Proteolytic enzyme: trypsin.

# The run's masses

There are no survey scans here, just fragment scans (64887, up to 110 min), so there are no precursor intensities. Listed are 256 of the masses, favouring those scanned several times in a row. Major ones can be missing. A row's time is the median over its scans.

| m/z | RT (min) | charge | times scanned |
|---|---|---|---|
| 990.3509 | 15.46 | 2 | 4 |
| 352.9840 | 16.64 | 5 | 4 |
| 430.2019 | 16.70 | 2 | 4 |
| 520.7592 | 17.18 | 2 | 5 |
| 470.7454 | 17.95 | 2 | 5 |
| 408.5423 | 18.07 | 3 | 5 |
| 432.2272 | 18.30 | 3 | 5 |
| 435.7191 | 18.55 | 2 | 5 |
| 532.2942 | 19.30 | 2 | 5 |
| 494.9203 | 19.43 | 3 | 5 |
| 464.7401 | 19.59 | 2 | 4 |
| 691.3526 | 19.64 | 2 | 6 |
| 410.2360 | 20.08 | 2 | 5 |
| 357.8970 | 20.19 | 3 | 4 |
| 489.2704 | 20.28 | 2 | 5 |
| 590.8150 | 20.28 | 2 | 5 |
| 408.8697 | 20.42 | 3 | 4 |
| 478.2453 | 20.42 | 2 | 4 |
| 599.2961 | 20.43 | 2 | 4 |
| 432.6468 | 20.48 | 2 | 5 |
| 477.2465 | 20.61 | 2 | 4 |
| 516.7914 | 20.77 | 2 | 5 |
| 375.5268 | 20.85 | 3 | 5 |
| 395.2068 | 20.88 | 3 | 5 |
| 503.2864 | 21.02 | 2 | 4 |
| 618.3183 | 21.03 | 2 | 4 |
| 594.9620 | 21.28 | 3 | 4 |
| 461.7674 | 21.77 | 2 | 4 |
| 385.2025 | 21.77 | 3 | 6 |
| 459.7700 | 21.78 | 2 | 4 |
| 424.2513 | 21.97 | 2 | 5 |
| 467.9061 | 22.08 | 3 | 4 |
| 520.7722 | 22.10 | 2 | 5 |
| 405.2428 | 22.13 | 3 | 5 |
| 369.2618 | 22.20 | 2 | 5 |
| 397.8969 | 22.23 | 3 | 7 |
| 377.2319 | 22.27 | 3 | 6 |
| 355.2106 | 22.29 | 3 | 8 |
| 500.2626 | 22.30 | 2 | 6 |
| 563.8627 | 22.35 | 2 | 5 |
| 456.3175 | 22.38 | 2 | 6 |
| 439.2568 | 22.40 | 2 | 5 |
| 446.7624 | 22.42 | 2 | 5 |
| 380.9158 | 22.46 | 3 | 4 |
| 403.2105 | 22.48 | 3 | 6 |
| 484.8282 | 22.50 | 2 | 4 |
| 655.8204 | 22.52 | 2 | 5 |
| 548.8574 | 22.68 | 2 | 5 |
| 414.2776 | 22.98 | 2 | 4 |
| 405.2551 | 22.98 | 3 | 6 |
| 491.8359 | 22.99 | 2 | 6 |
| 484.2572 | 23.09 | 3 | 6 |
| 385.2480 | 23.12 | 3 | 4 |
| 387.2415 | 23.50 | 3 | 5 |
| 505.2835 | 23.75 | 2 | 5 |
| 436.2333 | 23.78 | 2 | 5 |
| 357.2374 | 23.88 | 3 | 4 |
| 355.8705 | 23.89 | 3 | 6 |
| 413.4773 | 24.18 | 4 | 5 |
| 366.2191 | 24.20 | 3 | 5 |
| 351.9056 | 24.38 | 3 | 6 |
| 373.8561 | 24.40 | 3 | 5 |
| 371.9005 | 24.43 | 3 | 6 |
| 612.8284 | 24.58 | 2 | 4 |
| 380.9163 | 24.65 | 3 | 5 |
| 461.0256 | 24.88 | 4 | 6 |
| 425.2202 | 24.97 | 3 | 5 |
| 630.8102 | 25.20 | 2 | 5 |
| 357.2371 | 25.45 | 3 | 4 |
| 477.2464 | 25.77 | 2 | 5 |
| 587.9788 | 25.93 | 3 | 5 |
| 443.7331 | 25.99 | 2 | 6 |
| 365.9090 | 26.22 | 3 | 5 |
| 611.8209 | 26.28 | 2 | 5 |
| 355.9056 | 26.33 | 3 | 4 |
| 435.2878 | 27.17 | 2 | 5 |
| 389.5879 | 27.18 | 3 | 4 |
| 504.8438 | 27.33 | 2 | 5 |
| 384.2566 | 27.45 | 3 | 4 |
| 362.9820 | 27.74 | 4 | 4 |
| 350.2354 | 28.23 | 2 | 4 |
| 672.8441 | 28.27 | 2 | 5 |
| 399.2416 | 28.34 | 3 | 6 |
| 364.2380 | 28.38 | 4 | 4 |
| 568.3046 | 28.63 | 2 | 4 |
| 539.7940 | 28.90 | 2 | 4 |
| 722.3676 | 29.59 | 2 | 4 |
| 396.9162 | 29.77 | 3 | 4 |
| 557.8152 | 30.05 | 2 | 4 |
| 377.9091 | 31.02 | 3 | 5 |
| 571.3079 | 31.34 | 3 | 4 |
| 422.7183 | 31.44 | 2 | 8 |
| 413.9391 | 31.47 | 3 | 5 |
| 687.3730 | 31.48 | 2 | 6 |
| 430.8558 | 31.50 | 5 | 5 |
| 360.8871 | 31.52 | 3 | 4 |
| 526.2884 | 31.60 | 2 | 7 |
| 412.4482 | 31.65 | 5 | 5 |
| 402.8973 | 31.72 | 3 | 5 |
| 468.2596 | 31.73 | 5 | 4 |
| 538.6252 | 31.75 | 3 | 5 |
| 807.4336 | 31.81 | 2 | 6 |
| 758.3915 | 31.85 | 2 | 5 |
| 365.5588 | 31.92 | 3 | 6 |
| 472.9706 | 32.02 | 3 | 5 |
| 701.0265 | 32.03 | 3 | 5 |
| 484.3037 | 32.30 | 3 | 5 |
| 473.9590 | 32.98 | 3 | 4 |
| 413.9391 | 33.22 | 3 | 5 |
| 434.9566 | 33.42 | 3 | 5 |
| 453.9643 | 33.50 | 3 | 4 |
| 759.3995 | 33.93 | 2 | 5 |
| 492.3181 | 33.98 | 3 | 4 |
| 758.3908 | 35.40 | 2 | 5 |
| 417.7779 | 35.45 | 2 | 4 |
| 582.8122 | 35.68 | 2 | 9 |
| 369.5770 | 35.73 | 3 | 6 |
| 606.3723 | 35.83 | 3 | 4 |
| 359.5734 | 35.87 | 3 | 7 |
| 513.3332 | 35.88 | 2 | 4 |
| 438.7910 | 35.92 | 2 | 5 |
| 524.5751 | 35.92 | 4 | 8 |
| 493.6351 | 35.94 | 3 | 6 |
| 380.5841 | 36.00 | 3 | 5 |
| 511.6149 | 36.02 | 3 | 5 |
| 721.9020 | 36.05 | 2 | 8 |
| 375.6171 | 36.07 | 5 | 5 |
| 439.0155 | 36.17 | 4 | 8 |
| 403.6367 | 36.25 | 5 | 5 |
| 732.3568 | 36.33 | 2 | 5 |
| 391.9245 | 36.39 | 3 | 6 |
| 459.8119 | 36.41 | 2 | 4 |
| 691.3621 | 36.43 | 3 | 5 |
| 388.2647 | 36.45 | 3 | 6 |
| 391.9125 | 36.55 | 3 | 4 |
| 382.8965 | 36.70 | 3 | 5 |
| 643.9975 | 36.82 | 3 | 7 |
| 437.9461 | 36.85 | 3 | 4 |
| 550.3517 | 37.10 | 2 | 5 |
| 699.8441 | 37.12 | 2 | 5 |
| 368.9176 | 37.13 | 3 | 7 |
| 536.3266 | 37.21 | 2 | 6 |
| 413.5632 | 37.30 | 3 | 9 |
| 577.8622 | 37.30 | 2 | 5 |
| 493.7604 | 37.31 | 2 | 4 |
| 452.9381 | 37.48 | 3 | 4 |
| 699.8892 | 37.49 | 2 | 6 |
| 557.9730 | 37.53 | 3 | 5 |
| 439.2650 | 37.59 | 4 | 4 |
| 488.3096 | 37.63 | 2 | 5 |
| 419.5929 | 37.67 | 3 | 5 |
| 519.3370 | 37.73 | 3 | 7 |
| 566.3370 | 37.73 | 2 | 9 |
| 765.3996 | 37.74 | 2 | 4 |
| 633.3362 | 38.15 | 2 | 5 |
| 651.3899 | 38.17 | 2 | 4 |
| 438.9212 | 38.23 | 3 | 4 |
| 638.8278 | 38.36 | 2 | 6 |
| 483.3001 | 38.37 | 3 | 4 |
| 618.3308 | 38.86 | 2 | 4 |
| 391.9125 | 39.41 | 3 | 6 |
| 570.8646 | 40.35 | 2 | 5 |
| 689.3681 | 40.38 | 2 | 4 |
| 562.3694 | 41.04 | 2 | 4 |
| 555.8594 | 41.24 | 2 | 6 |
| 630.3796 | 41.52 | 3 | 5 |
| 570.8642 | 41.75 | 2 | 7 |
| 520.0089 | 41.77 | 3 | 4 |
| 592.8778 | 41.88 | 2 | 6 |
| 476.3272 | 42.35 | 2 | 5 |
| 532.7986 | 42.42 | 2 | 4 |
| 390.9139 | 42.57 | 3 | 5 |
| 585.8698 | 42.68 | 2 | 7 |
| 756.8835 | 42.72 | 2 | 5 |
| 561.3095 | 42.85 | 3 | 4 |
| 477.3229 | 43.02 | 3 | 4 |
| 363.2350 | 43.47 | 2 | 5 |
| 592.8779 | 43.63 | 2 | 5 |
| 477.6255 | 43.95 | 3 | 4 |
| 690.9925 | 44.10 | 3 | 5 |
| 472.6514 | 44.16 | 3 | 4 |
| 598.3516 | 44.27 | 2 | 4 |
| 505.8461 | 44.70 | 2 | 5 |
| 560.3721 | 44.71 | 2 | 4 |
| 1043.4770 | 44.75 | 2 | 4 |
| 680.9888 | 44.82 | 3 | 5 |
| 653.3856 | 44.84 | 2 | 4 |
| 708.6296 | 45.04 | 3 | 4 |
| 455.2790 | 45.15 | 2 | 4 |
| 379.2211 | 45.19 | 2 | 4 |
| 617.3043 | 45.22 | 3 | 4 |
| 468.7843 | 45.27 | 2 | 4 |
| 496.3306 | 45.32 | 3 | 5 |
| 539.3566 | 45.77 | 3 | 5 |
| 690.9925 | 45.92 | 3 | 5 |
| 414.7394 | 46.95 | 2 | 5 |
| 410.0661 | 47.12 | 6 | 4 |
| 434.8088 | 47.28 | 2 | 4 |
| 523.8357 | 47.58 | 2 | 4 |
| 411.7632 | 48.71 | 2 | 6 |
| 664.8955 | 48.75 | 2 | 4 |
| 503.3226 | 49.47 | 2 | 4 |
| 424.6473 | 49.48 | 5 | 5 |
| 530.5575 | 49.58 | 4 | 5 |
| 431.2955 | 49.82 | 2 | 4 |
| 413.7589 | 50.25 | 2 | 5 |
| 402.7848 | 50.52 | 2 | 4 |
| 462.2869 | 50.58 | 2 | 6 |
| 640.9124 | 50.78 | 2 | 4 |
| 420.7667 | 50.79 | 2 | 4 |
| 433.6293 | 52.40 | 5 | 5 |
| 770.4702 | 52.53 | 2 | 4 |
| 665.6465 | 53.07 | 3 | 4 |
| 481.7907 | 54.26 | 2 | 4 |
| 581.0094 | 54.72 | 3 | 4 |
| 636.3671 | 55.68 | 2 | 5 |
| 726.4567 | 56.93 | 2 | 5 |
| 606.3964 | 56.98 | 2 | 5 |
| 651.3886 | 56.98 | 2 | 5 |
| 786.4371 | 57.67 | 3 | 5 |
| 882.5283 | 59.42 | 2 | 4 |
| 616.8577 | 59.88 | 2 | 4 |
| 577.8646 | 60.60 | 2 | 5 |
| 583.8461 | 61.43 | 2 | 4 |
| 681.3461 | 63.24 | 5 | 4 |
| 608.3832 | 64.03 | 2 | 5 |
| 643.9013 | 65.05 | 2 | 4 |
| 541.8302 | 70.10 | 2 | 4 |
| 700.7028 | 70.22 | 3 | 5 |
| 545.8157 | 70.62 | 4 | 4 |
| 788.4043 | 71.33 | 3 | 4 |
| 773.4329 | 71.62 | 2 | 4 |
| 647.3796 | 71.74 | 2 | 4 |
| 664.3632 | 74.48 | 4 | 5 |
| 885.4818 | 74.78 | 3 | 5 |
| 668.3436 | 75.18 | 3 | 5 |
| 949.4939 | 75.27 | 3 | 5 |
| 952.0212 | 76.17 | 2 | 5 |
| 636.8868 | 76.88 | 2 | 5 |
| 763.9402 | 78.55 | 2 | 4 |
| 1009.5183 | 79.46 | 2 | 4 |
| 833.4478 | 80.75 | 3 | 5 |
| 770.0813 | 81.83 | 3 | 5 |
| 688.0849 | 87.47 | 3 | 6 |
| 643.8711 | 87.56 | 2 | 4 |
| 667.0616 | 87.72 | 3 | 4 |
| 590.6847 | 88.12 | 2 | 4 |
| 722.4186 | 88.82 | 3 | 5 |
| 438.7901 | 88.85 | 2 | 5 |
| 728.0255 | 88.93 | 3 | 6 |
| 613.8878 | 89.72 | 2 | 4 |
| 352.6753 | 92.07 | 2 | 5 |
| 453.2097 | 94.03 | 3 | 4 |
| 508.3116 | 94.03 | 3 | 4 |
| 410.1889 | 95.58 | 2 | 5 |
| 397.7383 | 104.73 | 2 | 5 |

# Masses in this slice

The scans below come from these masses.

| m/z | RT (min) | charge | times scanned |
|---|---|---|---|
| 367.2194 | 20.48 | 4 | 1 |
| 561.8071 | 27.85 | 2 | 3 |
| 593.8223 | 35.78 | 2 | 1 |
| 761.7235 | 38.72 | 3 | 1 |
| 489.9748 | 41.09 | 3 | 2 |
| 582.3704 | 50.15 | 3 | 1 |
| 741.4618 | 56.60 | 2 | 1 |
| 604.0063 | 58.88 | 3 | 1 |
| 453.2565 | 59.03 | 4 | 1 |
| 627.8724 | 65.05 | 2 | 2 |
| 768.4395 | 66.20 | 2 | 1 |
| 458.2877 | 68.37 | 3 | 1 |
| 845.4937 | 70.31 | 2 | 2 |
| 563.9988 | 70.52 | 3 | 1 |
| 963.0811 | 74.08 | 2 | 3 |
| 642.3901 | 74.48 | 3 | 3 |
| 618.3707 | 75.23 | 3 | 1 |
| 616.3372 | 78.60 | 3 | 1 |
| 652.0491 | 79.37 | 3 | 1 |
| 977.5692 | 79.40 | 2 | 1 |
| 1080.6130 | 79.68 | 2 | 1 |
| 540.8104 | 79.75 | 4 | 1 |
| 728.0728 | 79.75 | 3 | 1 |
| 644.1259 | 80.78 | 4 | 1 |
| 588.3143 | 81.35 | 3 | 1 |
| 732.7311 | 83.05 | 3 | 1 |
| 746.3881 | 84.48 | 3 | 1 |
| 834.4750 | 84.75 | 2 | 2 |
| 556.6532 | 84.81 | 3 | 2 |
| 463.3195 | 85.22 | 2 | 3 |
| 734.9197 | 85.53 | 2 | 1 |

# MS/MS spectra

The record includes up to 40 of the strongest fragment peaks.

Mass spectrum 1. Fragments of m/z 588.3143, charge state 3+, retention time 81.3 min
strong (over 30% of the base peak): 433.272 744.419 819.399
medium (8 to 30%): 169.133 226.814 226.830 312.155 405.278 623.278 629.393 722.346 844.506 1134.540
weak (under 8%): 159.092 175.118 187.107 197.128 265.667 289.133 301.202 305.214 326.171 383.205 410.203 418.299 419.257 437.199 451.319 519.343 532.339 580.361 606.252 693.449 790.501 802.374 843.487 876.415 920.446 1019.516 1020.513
ID: [TMTpro]-QPVDVTPVWMMR (confidence 99%)
Peaks accounted for:
175.12: y1
437.20: y3
623.28: y4
722.35: y5
819.40: y6
410.20: y6 2+
920.45: y7
1019.52: y8
1134.54: y9
433.27: b1
629.39: b3
744.42: b4
843.49: b5
289.13: y2-NH3
606.25: y4-NH3
802.37: y6-NH3
405.28: a1
169.13: PV-CO internal
197.13: PV internal
312.16: PVD internal
383.21: PVW internal
159.09: immonium W
305.21: whole tag

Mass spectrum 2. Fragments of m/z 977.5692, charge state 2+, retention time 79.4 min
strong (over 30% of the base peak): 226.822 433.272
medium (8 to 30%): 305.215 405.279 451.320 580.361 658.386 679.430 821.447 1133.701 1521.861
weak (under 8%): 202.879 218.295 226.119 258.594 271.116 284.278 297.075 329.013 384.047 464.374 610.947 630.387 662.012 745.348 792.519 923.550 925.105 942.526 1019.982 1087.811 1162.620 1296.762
ID: [TMTpro]-QPQYPIMLVEK[TMTpro] (confidence 99%)
Peaks accounted for:
451.32: y1
580.36: y2
679.43: y3
792.52: y4
923.55: y5
1133.70: y7
1296.76: y8
1521.86: y10
433.27: b1
658.39: b3
821.45: b4
1162.62: b7
405.28: a1
630.39: a3
226.12: PQ internal
305.22: whole tag

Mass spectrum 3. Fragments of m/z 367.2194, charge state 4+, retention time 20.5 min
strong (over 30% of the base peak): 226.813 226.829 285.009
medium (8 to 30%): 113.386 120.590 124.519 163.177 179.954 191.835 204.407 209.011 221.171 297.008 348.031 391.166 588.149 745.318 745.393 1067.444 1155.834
ID: no confident match

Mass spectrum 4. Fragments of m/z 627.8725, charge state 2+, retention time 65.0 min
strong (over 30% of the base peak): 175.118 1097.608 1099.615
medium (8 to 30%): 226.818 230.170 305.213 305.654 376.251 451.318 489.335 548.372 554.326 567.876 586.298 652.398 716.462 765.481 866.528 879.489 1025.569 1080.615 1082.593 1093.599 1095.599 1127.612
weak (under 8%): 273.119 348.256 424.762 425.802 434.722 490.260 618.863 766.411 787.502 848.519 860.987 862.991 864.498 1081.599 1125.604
ID: [TMTpro]-ALYLTVDR (confidence 99%)
Peaks accounted for:
175.12: y1
490.26: y4
766.41: y6
879.49: y7
376.25: b1
489.34: b2
652.40: b3
765.48: b4
866.53: b5
1080.62: b7
273.12: y2-NH3
848.52: b5-H2O
348.26: a1
618.86: precursor-H2O 2+
305.21: whole tag

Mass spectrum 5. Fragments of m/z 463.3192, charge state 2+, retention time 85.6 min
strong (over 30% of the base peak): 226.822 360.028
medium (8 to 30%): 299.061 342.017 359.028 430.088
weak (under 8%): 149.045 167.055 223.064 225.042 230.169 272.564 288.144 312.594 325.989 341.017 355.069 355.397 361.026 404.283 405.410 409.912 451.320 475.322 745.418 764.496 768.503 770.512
ID: no reliable match

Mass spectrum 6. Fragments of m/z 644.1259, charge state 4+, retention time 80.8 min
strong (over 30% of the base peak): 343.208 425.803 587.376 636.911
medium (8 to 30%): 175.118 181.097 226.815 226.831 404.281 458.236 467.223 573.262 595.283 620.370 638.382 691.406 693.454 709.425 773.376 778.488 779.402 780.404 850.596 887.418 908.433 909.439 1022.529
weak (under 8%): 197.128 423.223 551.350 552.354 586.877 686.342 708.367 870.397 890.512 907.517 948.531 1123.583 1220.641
ID: [TMTpro]-K[TMTpro]IPPEVLTSLNSIDDPAR (confidence 99%)
Peaks accounted for:
175.12: y1
343.21: y3
458.24: y4
573.26: y5
686.34: y6
773.38: y7
887.42: y8
850.60: b2
425.80: b2 2+
587.38: b5 2+
636.91: b6 2+
693.45: b7 2+
870.40: y8-NH3
778.49: b9-H2O 2+
423.22: PPEV internal
Another precursor seems to contribute: [TMTpro]-VFSAPTLEAIQYER/3 at m/z 643.35, with y3 467.22, b2 551.35, y4 595.28, b3 638.38, y5 708.37, y6 779.40, b6 907.52

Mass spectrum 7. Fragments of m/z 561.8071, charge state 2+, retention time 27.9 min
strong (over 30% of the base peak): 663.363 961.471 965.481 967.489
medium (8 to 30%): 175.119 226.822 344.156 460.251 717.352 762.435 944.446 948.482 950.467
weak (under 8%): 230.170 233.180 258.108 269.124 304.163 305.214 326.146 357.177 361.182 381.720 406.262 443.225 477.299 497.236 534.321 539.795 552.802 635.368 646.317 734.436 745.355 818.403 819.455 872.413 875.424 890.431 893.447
ID: [TMTpro]-TAGEVGER (confidence 99%)
Peaks accounted for:
175.12: y1
304.16: y2
361.18: y3
460.25: y4
646.32: y6
717.35: y7
406.26: b1
477.30: b2
534.32: b3
663.36: b4
762.44: b5
819.46: b6
344.16: y3-NH3
443.23: y4-NH3
635.37: a4
734.44: a5
552.80: precursor-H2O 2+
258.11: AGE internal
357.18: AGEV internal
305.21: whole tag

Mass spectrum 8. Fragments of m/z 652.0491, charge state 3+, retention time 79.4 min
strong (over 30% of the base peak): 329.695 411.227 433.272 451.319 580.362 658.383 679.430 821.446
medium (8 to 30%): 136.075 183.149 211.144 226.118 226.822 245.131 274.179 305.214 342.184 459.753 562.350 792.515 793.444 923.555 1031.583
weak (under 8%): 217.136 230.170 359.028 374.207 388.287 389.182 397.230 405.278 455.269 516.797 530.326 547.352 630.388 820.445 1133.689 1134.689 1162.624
The same neutral mass as scan 2, in a different charge state and at about the same time. Recurring here: scan 2's b4, b7, y1, y2, y3, y4, y5 and y7.
ID: [TMTpro]-QPQYPIMLVEK[TMTpro] (confidence 99%)
Peaks accounted for:
451.32: y1
580.36: y2
679.43: y3
792.52: y4
923.56: y5
1133.69: y7
433.27: b1
530.33: b2
658.38: b3
821.45: b4
1031.58: b6
1162.62: b7
562.35: y2-H2O
405.28: a1
630.39: a3
183.15: PI-CO internal
211.14: PI internal
217.14: IM-CO internal
226.12: PQ internal
245.13: IM internal
342.18: PIM internal
374.21: YPI internal
389.18: PQY internal
455.27: PIML internal
136.08: immonium Y
305.21: whole tag
1134.69: y7 isotope

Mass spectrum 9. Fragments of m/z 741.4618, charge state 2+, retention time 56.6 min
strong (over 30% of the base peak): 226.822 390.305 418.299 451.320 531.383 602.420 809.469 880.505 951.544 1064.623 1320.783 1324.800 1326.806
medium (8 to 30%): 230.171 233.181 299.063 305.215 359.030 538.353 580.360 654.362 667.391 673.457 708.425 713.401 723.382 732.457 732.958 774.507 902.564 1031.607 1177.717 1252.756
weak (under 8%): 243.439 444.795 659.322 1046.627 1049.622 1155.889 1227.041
ID: [TMTpro]-IIAATQEK[TMTpro] (confidence 99%)
Peaks accounted for:
451.32: y1
580.36: y2
708.43: y3
809.47: y4
880.51: y5
951.54: y6
1064.62: y7
418.30: b1
531.38: b2
602.42: b3
673.46: b4
774.51: b5
902.56: b6
1031.61: b7
390.31: a1
732.46: precursor-H2O 2+
305.22: whole tag
732.96: precursor-H2O 2+ isotope

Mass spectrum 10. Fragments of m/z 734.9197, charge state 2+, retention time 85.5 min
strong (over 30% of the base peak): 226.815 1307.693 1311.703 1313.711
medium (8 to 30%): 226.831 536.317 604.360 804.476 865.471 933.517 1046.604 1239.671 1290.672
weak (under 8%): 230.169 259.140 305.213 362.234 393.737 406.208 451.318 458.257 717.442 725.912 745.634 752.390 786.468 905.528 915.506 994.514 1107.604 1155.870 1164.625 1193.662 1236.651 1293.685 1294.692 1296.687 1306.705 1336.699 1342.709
ID: [TMTpro]-GLELSELFTR (confidence 99%)
Peaks accounted for:
536.32: y4
752.39: y6
865.47: y7
994.51: y8
1107.60: y9
362.23: b1
604.36: b3
717.44: b4
804.48: b5
933.52: b6
1046.60: b7
1193.66: b8
259.14: y2-NH3
406.21: y3-NH3
786.47: b5-H2O
915.51: b6-H2O
905.53: a6
725.91: precursor-H2O 2+
305.21: whole tag

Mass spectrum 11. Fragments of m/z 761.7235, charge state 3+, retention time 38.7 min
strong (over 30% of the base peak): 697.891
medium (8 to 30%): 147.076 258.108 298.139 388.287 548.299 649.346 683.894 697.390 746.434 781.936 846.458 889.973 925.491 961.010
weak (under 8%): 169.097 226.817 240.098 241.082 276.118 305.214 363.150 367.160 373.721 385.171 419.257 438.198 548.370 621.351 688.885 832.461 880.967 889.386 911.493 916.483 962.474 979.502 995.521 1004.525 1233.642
ID: [TMTpro]-NETPSEK[TMTpro]PAESAASEQ (confidence 99%)
Peaks accounted for:
147.08: y1
276.12: y2
363.15: y3
889.39: y9
419.26: b1
548.30: b2
649.35: b3
962.47: b6
697.89: b7 2+
781.94: b9 2+
846.46: b10 2+
889.97: b11 2+
925.49: b12 2+
961.01: b13 2+
1004.53: b14 2+
258.11: y2-H2O
688.89: b7-H2O 2+
880.97: b11-H2O 2+
916.48: b12-H2O 2+
995.52: b14-H2O 2+
621.35: a3
169.10: PA internal
298.14: PAE internal
385.17: PAES internal
746.43: PSEK[TMTpro] internal
305.21: whole tag

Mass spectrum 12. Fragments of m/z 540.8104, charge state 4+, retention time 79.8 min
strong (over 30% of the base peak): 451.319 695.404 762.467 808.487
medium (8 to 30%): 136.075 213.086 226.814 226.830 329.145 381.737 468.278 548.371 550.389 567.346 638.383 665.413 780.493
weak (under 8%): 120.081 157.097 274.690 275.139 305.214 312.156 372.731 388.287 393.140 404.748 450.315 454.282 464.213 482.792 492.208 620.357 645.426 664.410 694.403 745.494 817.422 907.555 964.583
ID: [TMTpro]-YVAGIVGVGDYPDVK[TMTpro] (confidence 99%)
Peaks accounted for:
451.32: y1
550.39: y2
665.41: y3
762.47: y4
381.74: y4 2+
468.28: b1
567.35: b2
638.38: b3
695.40: b4
808.49: b5
907.56: b6
964.58: b7
372.73: y4-H2O 2+
780.49: a5
157.10: VG internal
213.09: PD internal
312.16: PDV internal
329.15: GVGD internal
136.08: immonium Y
305.21: whole tag

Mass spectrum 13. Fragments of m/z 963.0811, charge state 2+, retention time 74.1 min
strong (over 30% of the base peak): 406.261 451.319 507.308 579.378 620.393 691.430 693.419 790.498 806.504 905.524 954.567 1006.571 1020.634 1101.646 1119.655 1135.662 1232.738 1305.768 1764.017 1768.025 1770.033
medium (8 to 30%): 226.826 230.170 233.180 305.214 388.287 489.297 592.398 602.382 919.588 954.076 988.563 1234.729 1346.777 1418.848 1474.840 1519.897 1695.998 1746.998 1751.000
ID: [TMTpro]-TTIAVDTIINQK[TMTpro] (confidence 99%)
Peaks accounted for:
451.32: y1
579.38: y2
693.42: y3
806.50: y4
919.59: y5
1020.63: y6
1135.66: y7
1234.73: y8
1305.77: y9
1418.85: y10
1519.90: y11
406.26: b1
507.31: b2
620.39: b3
691.43: b4
790.50: b5
905.52: b6
1006.57: b7
1119.66: b8
1232.74: b9
1346.78: b10
1474.84: b11
489.30: b2-H2O
602.38: b3-H2O
988.56: b7-H2O
1101.65: b8-H2O
592.40: a3
954.08: precursor-H2O 2+
954.57: precursor-NH3 2+
305.21: whole tag

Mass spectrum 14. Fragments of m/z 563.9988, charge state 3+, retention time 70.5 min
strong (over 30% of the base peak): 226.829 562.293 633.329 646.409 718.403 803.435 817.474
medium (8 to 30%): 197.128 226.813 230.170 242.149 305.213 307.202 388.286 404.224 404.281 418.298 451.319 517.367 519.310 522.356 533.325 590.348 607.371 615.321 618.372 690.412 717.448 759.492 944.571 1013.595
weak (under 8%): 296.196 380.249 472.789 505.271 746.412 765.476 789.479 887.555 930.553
ID: [TMTpro]-VIELQGIAGTSAAR (confidence 99%)
Peaks accounted for:
404.22: y4
505.27: y5
562.29: y6
633.33: y7
746.41: y8
803.44: y9
404.28: b1
517.37: b2
646.41: b3
759.49: b4
887.56: b5
944.57: b6
615.32: y7-H2O
242.15: LQ internal
305.21: whole tag

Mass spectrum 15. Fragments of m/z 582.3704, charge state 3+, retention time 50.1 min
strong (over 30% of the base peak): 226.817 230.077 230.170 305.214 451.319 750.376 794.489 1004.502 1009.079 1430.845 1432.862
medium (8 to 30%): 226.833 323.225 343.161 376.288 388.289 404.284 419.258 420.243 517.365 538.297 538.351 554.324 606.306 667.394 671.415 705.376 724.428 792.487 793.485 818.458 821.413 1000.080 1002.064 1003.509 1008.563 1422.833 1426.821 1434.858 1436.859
ID: [TMTpro]-VLK[TMTpro]EESK[TMTpro] (confidence 90%)
Peaks accounted for:
451.32: y1
538.35: y2
667.39: y3
671.42: y6 2+
404.28: b1
517.37: b2
376.29: a1
305.21: whole tag

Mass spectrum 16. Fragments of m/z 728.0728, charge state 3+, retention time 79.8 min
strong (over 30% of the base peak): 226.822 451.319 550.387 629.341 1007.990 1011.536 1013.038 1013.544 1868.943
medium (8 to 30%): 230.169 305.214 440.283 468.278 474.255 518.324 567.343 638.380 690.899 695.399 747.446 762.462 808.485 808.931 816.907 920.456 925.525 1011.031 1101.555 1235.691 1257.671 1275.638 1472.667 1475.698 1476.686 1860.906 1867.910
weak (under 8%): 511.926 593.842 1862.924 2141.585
Compared with scan 12, this peptide measures about 21.98 Da heavier. Shared peaks include that scan's b1, b2, b3, b4, b5, y1, y2 and y4.
ID: [TMTpro]-YVAGIVGVGDYPDVK[TMTpro] with a sodium ion in place of a proton (+21.982 Da) (unlocalised) (confidence 90%)
Peaks accounted for:
451.32: y1
550.39: y2
762.46: y4
925.53: y5
1275.64: y9
468.28: b1
567.34: b2
638.38: b3
695.40: b4
808.49: b5
1257.67: b10
1101.56: y7-H2O
440.28: a1
305.21: whole tag

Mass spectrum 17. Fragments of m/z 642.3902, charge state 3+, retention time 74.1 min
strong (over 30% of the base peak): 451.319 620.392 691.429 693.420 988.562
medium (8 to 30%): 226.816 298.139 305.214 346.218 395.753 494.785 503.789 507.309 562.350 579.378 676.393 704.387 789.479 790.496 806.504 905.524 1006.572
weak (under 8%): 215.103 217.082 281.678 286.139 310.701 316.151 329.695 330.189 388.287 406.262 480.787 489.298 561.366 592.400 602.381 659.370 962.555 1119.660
The same neutral mass as scan 13, at another charge and at about the same time. The peaks in common include that scan's b5, b6, b7, b8, y1, y2, y3 and y4.
ID: [TMTpro]-TTIAVDTIINQK[TMTpro] (confidence 99%)
Peaks accounted for:
451.32: y1
579.38: y2
693.42: y3
806.50: y4
406.26: b1
507.31: b2
620.39: b3
691.43: b4
790.50: b5
905.52: b6
1006.57: b7
1119.66: b8
561.37: y2-H2O
562.35: y2-NH3
281.68: y2-NH3 2+
676.39: y3-NH3
789.48: y4-NH3
489.30: b2-H2O
602.38: b3-H2O
988.56: b7-H2O
592.40: a3
215.10: VD internal
217.08: DT internal
286.14: AVD internal
298.14: VDT-H2O internal
316.15: VDT internal
305.21: whole tag

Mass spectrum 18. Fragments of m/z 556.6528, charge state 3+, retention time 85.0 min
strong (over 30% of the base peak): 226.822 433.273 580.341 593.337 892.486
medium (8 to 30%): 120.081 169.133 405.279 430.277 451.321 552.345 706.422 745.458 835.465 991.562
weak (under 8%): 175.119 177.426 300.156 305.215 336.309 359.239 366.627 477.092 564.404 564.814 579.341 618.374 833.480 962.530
ID: [TMTpro]-QFPVGEIYALAR (confidence 99%)
Peaks accounted for:
175.12: y1
359.24: y3
430.28: y4
593.34: y5
706.42: y6
835.47: y7
892.49: y8
991.56: y9
433.27: b1
580.34: b2
833.48: b5
962.53: b6
405.28: a1
552.35: a2
300.16: GEI internal
120.08: immonium F
305.22: whole tag

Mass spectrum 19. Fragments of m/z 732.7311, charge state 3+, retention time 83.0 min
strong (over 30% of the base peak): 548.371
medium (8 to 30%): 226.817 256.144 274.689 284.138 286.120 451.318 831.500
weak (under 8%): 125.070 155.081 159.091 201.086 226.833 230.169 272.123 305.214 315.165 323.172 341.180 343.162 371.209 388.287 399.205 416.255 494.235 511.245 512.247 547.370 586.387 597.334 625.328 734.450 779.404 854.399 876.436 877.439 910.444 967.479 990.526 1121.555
ID: AEAAPAATGGGIPGMLPWPK[TMTpro] (confidence 99%)
Peaks accounted for:
451.32: y1
548.37: y2
274.69: y2 2+
734.45: y3
831.50: y4
416.26: y4 2+
201.09: b2
272.12: b3
343.16: b4
511.25: b6
854.40: b11
967.48: b12
1121.56: b14
315.17: a4
155.08: PG internal
256.14: PW-CO internal
284.14: PW internal
286.12: PGM internal
341.18: PAAT internal
399.21: IPGM internal
159.09: immonium W
305.21: whole tag

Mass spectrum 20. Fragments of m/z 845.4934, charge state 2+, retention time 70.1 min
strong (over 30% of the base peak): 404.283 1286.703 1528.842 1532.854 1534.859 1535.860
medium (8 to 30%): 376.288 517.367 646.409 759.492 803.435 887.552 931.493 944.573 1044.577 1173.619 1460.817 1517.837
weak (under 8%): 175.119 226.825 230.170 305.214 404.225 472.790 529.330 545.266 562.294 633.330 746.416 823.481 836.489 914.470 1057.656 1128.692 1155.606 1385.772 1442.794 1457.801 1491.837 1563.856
The same neutral mass as scan 14, in a different charge state and at about the same time. Shared peaks include that scan's b4, b5, b6, y4, y6, y7, y8 and y9.
ID: [TMTpro]-VIELQGIAGTSAAR (confidence 99%)
Peaks accounted for:
175.12: y1
404.23: y4
562.29: y6
633.33: y7
746.42: y8
803.44: y9
931.49: y10
1044.58: y11
1173.62: y12
1286.70: y13
404.28: b1
517.37: b2
646.41: b3
759.49: b4
887.55: b5
944.57: b6
1057.66: b7
1128.69: b8
545.27: y6-NH3
914.47: y10-NH3
1155.61: y12-H2O
376.29: a1
836.49: precursor-H2O 2+
305.21: whole tag

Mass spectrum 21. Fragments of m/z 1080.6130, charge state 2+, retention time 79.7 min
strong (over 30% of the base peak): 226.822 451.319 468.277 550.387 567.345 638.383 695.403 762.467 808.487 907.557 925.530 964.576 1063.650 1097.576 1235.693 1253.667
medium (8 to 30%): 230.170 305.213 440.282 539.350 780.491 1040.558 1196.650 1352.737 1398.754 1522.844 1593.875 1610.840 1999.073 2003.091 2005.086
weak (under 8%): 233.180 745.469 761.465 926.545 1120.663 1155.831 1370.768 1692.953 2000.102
Same neutral mass as scan 12, in a different charge state and at about the same time. Shared peaks include scan 12's b3, b4, b5, b6, b7, y1, y2 and y4.
ID: [TMTpro]-YVAGIVGVGDYPDVK[TMTpro] (confidence 99%)
Peaks accounted for:
451.32: y1
550.39: y2
762.47: y4
925.53: y5
1040.56: y6
1097.58: y7
1196.65: y8
1253.67: y9
1352.74: y10
1522.84: y12
1593.88: y13
1692.95: y14
468.28: b1
567.35: b2
638.38: b3
695.40: b4
808.49: b5
907.56: b6
964.58: b7
1063.65: b8
1120.66: b9
1235.69: b10
1398.75: b11
1610.84: b13
440.28: a1
539.35: a2
780.49: a5
1370.77: a11
305.21: whole tag

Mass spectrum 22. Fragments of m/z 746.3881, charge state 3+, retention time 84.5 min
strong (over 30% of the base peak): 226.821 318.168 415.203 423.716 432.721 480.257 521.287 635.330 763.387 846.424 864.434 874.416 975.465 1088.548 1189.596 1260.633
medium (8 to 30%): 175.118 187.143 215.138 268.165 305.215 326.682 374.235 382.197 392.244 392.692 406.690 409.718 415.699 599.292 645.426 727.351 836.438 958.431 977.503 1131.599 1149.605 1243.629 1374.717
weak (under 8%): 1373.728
ID: [TMTpro]-SENQTLATITFQNYFR (confidence 99%)
Peaks accounted for:
175.12: y1
599.29: y4
727.35: y5
874.42: y6
975.47: y7
1088.55: y8
1189.60: y9
1260.63: y10
1373.73: y11
392.24: b1
521.29: b2
635.33: b3
763.39: b4
864.43: b5
1149.61: b8
958.43: y7-NH3
846.42: b5-H2O
1131.60: b8-H2O
836.44: a5
187.14: TL-CO internal
215.14: TL internal
305.22: whole tag

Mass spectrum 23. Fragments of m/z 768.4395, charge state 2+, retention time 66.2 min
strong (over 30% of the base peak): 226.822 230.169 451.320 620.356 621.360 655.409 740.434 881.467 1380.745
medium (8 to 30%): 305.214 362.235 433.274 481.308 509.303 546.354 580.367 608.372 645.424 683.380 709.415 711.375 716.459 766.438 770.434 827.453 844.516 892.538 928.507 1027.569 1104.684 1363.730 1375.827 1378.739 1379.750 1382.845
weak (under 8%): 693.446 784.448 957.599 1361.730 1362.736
ID: [TMTpro]-GFVTGN[Deamidated]GFK[TMTpro] (confidence 99%)
Peaks accounted for:
451.32: y1
655.41: y3
770.43: y4
827.45: y5
928.51: y6
1027.57: y7
362.24: b1
509.30: b2
608.37: b3
709.42: b4
766.44: b5
881.47: b6
481.31: a2
305.21: whole tag

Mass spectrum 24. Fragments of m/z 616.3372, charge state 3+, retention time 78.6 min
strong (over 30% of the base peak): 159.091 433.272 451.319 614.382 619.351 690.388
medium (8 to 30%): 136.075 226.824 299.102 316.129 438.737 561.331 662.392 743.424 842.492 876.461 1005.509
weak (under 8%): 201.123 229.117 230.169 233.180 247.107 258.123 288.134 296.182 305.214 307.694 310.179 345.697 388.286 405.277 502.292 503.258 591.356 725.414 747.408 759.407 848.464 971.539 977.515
ID: [TMTpro]-QWAWEVEYK[TMTpro] (confidence 99%)
Peaks accounted for:
451.32: y1
614.38: y2
307.69: y2 2+
743.42: y3
842.49: y4
971.54: y5
433.27: b1
619.35: b2
690.39: b3
876.46: b4
1005.51: b5
725.41: y3-H2O
405.28: a1
591.36: a2
662.39: a3
977.52: a5
201.12: EV-CO internal
229.12: EV internal
258.12: WA internal
288.13: WE-CO internal
316.13: WE internal
136.08: immonium Y
159.09: immonium W
305.21: whole tag

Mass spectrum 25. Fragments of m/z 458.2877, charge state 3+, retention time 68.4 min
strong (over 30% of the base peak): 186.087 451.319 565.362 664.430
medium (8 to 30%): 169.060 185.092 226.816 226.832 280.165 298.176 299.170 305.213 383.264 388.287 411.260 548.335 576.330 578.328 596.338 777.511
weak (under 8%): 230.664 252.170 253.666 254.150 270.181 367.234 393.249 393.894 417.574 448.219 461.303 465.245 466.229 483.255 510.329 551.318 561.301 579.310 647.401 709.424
ID: ANIPSILVNK[TMTpro] (confidence 85%); alternatively ANIPSIIVNK[TMTpro] (confidence 15%)
Mass alone cannot separate the I and L versions.
Peaks accounted for (first sequence):
451.32: y1
565.36: y2
664.43: y3
777.51: y4
186.09: b2
299.17: b3
483.26: b5
596.34: b6
709.42: b7
548.34: y2-NH3
647.40: y3-NH3
169.06: b2-NH3
465.25: b5-H2O
466.23: b5-NH3
578.33: b6-H2O
579.31: b6-NH3
185.09: PS internal
280.17: IPS-H2O internal
298.18: IPS internal
411.26: IPSI internal
510.33: PSILV internal
305.21: whole tag

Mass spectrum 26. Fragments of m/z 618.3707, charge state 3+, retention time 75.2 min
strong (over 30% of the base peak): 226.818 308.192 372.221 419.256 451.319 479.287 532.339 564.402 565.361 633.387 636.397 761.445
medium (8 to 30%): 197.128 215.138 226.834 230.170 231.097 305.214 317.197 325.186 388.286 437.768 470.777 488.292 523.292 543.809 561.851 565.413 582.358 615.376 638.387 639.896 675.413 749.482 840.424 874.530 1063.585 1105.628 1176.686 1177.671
ID: [TMTpro]-NITQLTELANK[TMTpro] (confidence 99%)
Peaks accounted for:
451.32: y1
565.36: y2
636.40: y3
749.48: y4
419.26: b1
532.34: b2
633.39: b3
761.45: b4
874.53: b5
615.38: b3-H2O
197.13: IT-H2O internal
215.14: IT internal
231.10: TE internal
305.21: whole tag

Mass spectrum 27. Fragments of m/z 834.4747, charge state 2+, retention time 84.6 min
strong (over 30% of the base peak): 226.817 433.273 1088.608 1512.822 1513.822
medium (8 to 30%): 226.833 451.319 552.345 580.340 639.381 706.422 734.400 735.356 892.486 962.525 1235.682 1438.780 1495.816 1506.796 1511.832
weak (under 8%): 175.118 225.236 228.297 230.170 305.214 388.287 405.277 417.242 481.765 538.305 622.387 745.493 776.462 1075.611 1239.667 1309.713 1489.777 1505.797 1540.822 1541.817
Same neutral mass as scan 18, at another charge and at about the same time. Shared peaks include scan 18's b1, b2, b6, y1, y6 and y8.
ID: [TMTpro]-QFPVGEIYALAR (confidence 99%)
Peaks accounted for:
175.12: y1
706.42: y6
892.49: y8
1088.61: y10
1235.68: y11
433.27: b1
580.34: b2
776.46: b4
962.53: b6
1075.61: b7
1309.71: b9
405.28: a1
552.35: a2
305.21: whole tag

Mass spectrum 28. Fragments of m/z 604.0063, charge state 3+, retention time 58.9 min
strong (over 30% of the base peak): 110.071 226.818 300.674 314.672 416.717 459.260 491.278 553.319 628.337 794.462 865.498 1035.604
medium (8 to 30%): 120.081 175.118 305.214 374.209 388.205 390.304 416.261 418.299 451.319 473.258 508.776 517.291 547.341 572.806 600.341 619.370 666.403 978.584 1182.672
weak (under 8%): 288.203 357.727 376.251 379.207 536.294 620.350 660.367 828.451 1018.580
ID: [TMTpro]-ADHFGLAQLHQLR (confidence 99%)
Peaks accounted for:
175.12: y1
288.20: y2
416.26: y3
553.32: y4
666.40: y5
794.46: y6
865.50: y7
978.58: y8
1035.60: y9
1182.67: y10
660.37: y11 2+
376.25: b1
491.28: b2
628.34: b3
314.67: b3 2+
388.21: b4 2+
416.72: b5 2+
473.26: b6 2+
508.78: b7 2+
572.81: b8 2+
536.29: y4-NH3
1018.58: y9-NH3
600.34: a3
379.21: QLH internal
110.07: immonium H
120.08: immonium F
305.21: whole tag

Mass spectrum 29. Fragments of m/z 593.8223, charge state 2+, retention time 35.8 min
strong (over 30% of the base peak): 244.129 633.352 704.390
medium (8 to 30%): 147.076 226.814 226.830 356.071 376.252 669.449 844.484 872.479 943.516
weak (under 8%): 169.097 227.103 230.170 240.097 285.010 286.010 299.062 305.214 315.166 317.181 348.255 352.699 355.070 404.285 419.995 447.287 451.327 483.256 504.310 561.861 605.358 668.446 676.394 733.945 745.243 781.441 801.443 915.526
ID: [TMTpro]-AAGEAPAAPQ (confidence 99%)
Peaks accounted for:
147.08: y1
244.13: y2
315.17: y3
483.26: y5
376.25: b1
447.29: b2
504.31: b3
633.35: b4
704.39: b5
801.44: b6
872.48: b7
943.52: b8
227.10: y2-NH3
348.26: a1
605.36: a4
676.39: a5
844.48: a7
915.53: a8
169.10: AP internal
305.21: whole tag

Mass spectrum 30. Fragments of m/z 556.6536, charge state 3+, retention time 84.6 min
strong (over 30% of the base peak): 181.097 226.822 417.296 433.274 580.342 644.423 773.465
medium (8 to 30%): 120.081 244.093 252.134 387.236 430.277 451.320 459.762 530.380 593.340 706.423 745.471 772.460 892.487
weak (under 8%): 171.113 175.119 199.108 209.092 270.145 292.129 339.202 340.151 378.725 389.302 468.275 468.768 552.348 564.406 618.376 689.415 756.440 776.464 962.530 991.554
Same precursor as scan 18 and at about the same time. Shared peaks include scan 18's b2, b6, y1, y4, y5, y6, y8 and y9.
ID: [TMTpro]-QFPVGEIYALAR (confidence 99%)
Peaks accounted for:
175.12: y1
430.28: y4
593.34: y5
706.42: y6
892.49: y8
991.55: y9
433.27: b1
580.34: b2
776.46: b4
962.53: b6
552.35: a2
120.08: immonium F

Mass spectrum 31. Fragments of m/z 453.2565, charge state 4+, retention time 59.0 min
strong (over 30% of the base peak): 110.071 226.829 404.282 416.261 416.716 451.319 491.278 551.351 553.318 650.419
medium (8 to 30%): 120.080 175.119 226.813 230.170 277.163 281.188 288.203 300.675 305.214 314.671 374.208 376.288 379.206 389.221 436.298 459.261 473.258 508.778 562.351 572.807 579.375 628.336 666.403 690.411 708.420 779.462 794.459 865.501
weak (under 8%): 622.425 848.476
The same neutral mass as scan 28, in a different charge state and at about the same time. Recurring here: that scan's b8 2+, y1, y2, y3, y4, y5, y6 and y7.
ID: [TMTpro]-ADHFGLAQLHQLR (confidence 99%)
Peaks accounted for:
175.12: y1
288.20: y2
416.26: y3
553.32: y4
277.16: y4 2+
666.40: y5
794.46: y6
865.50: y7
491.28: b2
628.34: b3
314.67: b3 2+
416.72: b5 2+
473.26: b6 2+
508.78: b7 2+
572.81: b8 2+
389.22: y6-NH3 2+
848.48: y7-NH3
379.21: QLH internal
110.07: immonium H
120.08: immonium F
305.21: whole tag

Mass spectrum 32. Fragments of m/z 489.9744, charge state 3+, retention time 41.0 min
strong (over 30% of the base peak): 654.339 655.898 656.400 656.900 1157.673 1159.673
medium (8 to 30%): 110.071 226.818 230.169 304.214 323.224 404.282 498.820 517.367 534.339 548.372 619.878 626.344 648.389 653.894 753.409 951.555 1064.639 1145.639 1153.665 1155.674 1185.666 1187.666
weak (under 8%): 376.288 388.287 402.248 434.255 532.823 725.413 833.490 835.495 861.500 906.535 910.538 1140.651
ID: [TMTpro]-VITGGEK[TMTpro]R (confidence 85%)
Peaks accounted for:
304.21: y2 2+
951.56: y6
1064.64: y7
532.82: y7 2+
404.28: b1
517.37: b2
861.50: b6
376.29: a1

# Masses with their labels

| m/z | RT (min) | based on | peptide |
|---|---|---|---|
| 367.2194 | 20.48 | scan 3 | not assigned |
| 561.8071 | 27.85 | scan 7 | [TMTpro]-TAGEVGER |
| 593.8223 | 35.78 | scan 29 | [TMTpro]-AAGEAPAAPQ |
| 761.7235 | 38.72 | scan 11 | [TMTpro]-NETPSEK[TMTpro]PAESAASEQ |
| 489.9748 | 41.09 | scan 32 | [TMTpro]-VITGGEK[TMTpro]R |
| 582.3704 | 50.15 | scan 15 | [TMTpro]-VLK[TMTpro]EESK[TMTpro] |
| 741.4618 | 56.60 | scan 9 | [TMTpro]-IIAATQEK[TMTpro] |
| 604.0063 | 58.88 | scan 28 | [TMTpro]-ADHFGLAQLHQLR |
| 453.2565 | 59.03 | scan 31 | [TMTpro]-ADHFGLAQLHQLR |
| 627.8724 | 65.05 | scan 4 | [TMTpro]-ALYLTVDR |
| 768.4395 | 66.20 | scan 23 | [TMTpro]-GFVTGN[Deamidated]GFK[TMTpro] |
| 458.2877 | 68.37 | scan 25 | ANIPSILVNK[TMTpro] |
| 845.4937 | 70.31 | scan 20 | [TMTpro]-VIELQGIAGTSAAR |
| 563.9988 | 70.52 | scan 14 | [TMTpro]-VIELQGIAGTSAAR |
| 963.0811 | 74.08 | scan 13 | [TMTpro]-TTIAVDTIINQK[TMTpro] |
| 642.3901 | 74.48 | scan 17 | [TMTpro]-TTIAVDTIINQK[TMTpro] |
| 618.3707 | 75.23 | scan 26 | [TMTpro]-NITQLTELANK[TMTpro] |
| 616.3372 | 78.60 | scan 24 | [TMTpro]-QWAWEVEYK[TMTpro] |
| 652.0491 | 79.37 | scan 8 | [TMTpro]-QPQYPIMLVEK[TMTpro] |
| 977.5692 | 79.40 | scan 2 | [TMTpro]-QPQYPIMLVEK[TMTpro] |
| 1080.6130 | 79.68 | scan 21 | [TMTpro]-YVAGIVGVGDYPDVK[TMTpro] |
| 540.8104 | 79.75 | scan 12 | [TMTpro]-YVAGIVGVGDYPDVK[TMTpro] |
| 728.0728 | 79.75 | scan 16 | [TMTpro]-YVAGIVGVGDYPDVK[TMTpro] with a sodium ion in place of a proton (+21.982 Da) (unlocalised) |
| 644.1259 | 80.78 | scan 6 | [TMTpro]-K[TMTpro]IPPEVLTSLNSIDDPAR |
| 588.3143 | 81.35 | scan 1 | [TMTpro]-QPVDVTPVWMMR |
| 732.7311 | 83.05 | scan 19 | AEAAPAATGGGIPGMLPWPK[TMTpro] |
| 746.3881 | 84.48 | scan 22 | [TMTpro]-SENQTLATITFQNYFR |
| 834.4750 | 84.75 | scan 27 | [TMTpro]-QFPVGEIYALAR |
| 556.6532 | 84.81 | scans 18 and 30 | [TMTpro]-QFPVGEIYALAR |
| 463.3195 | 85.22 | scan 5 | not assigned |
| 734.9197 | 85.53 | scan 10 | [TMTpro]-GLELSELFTR |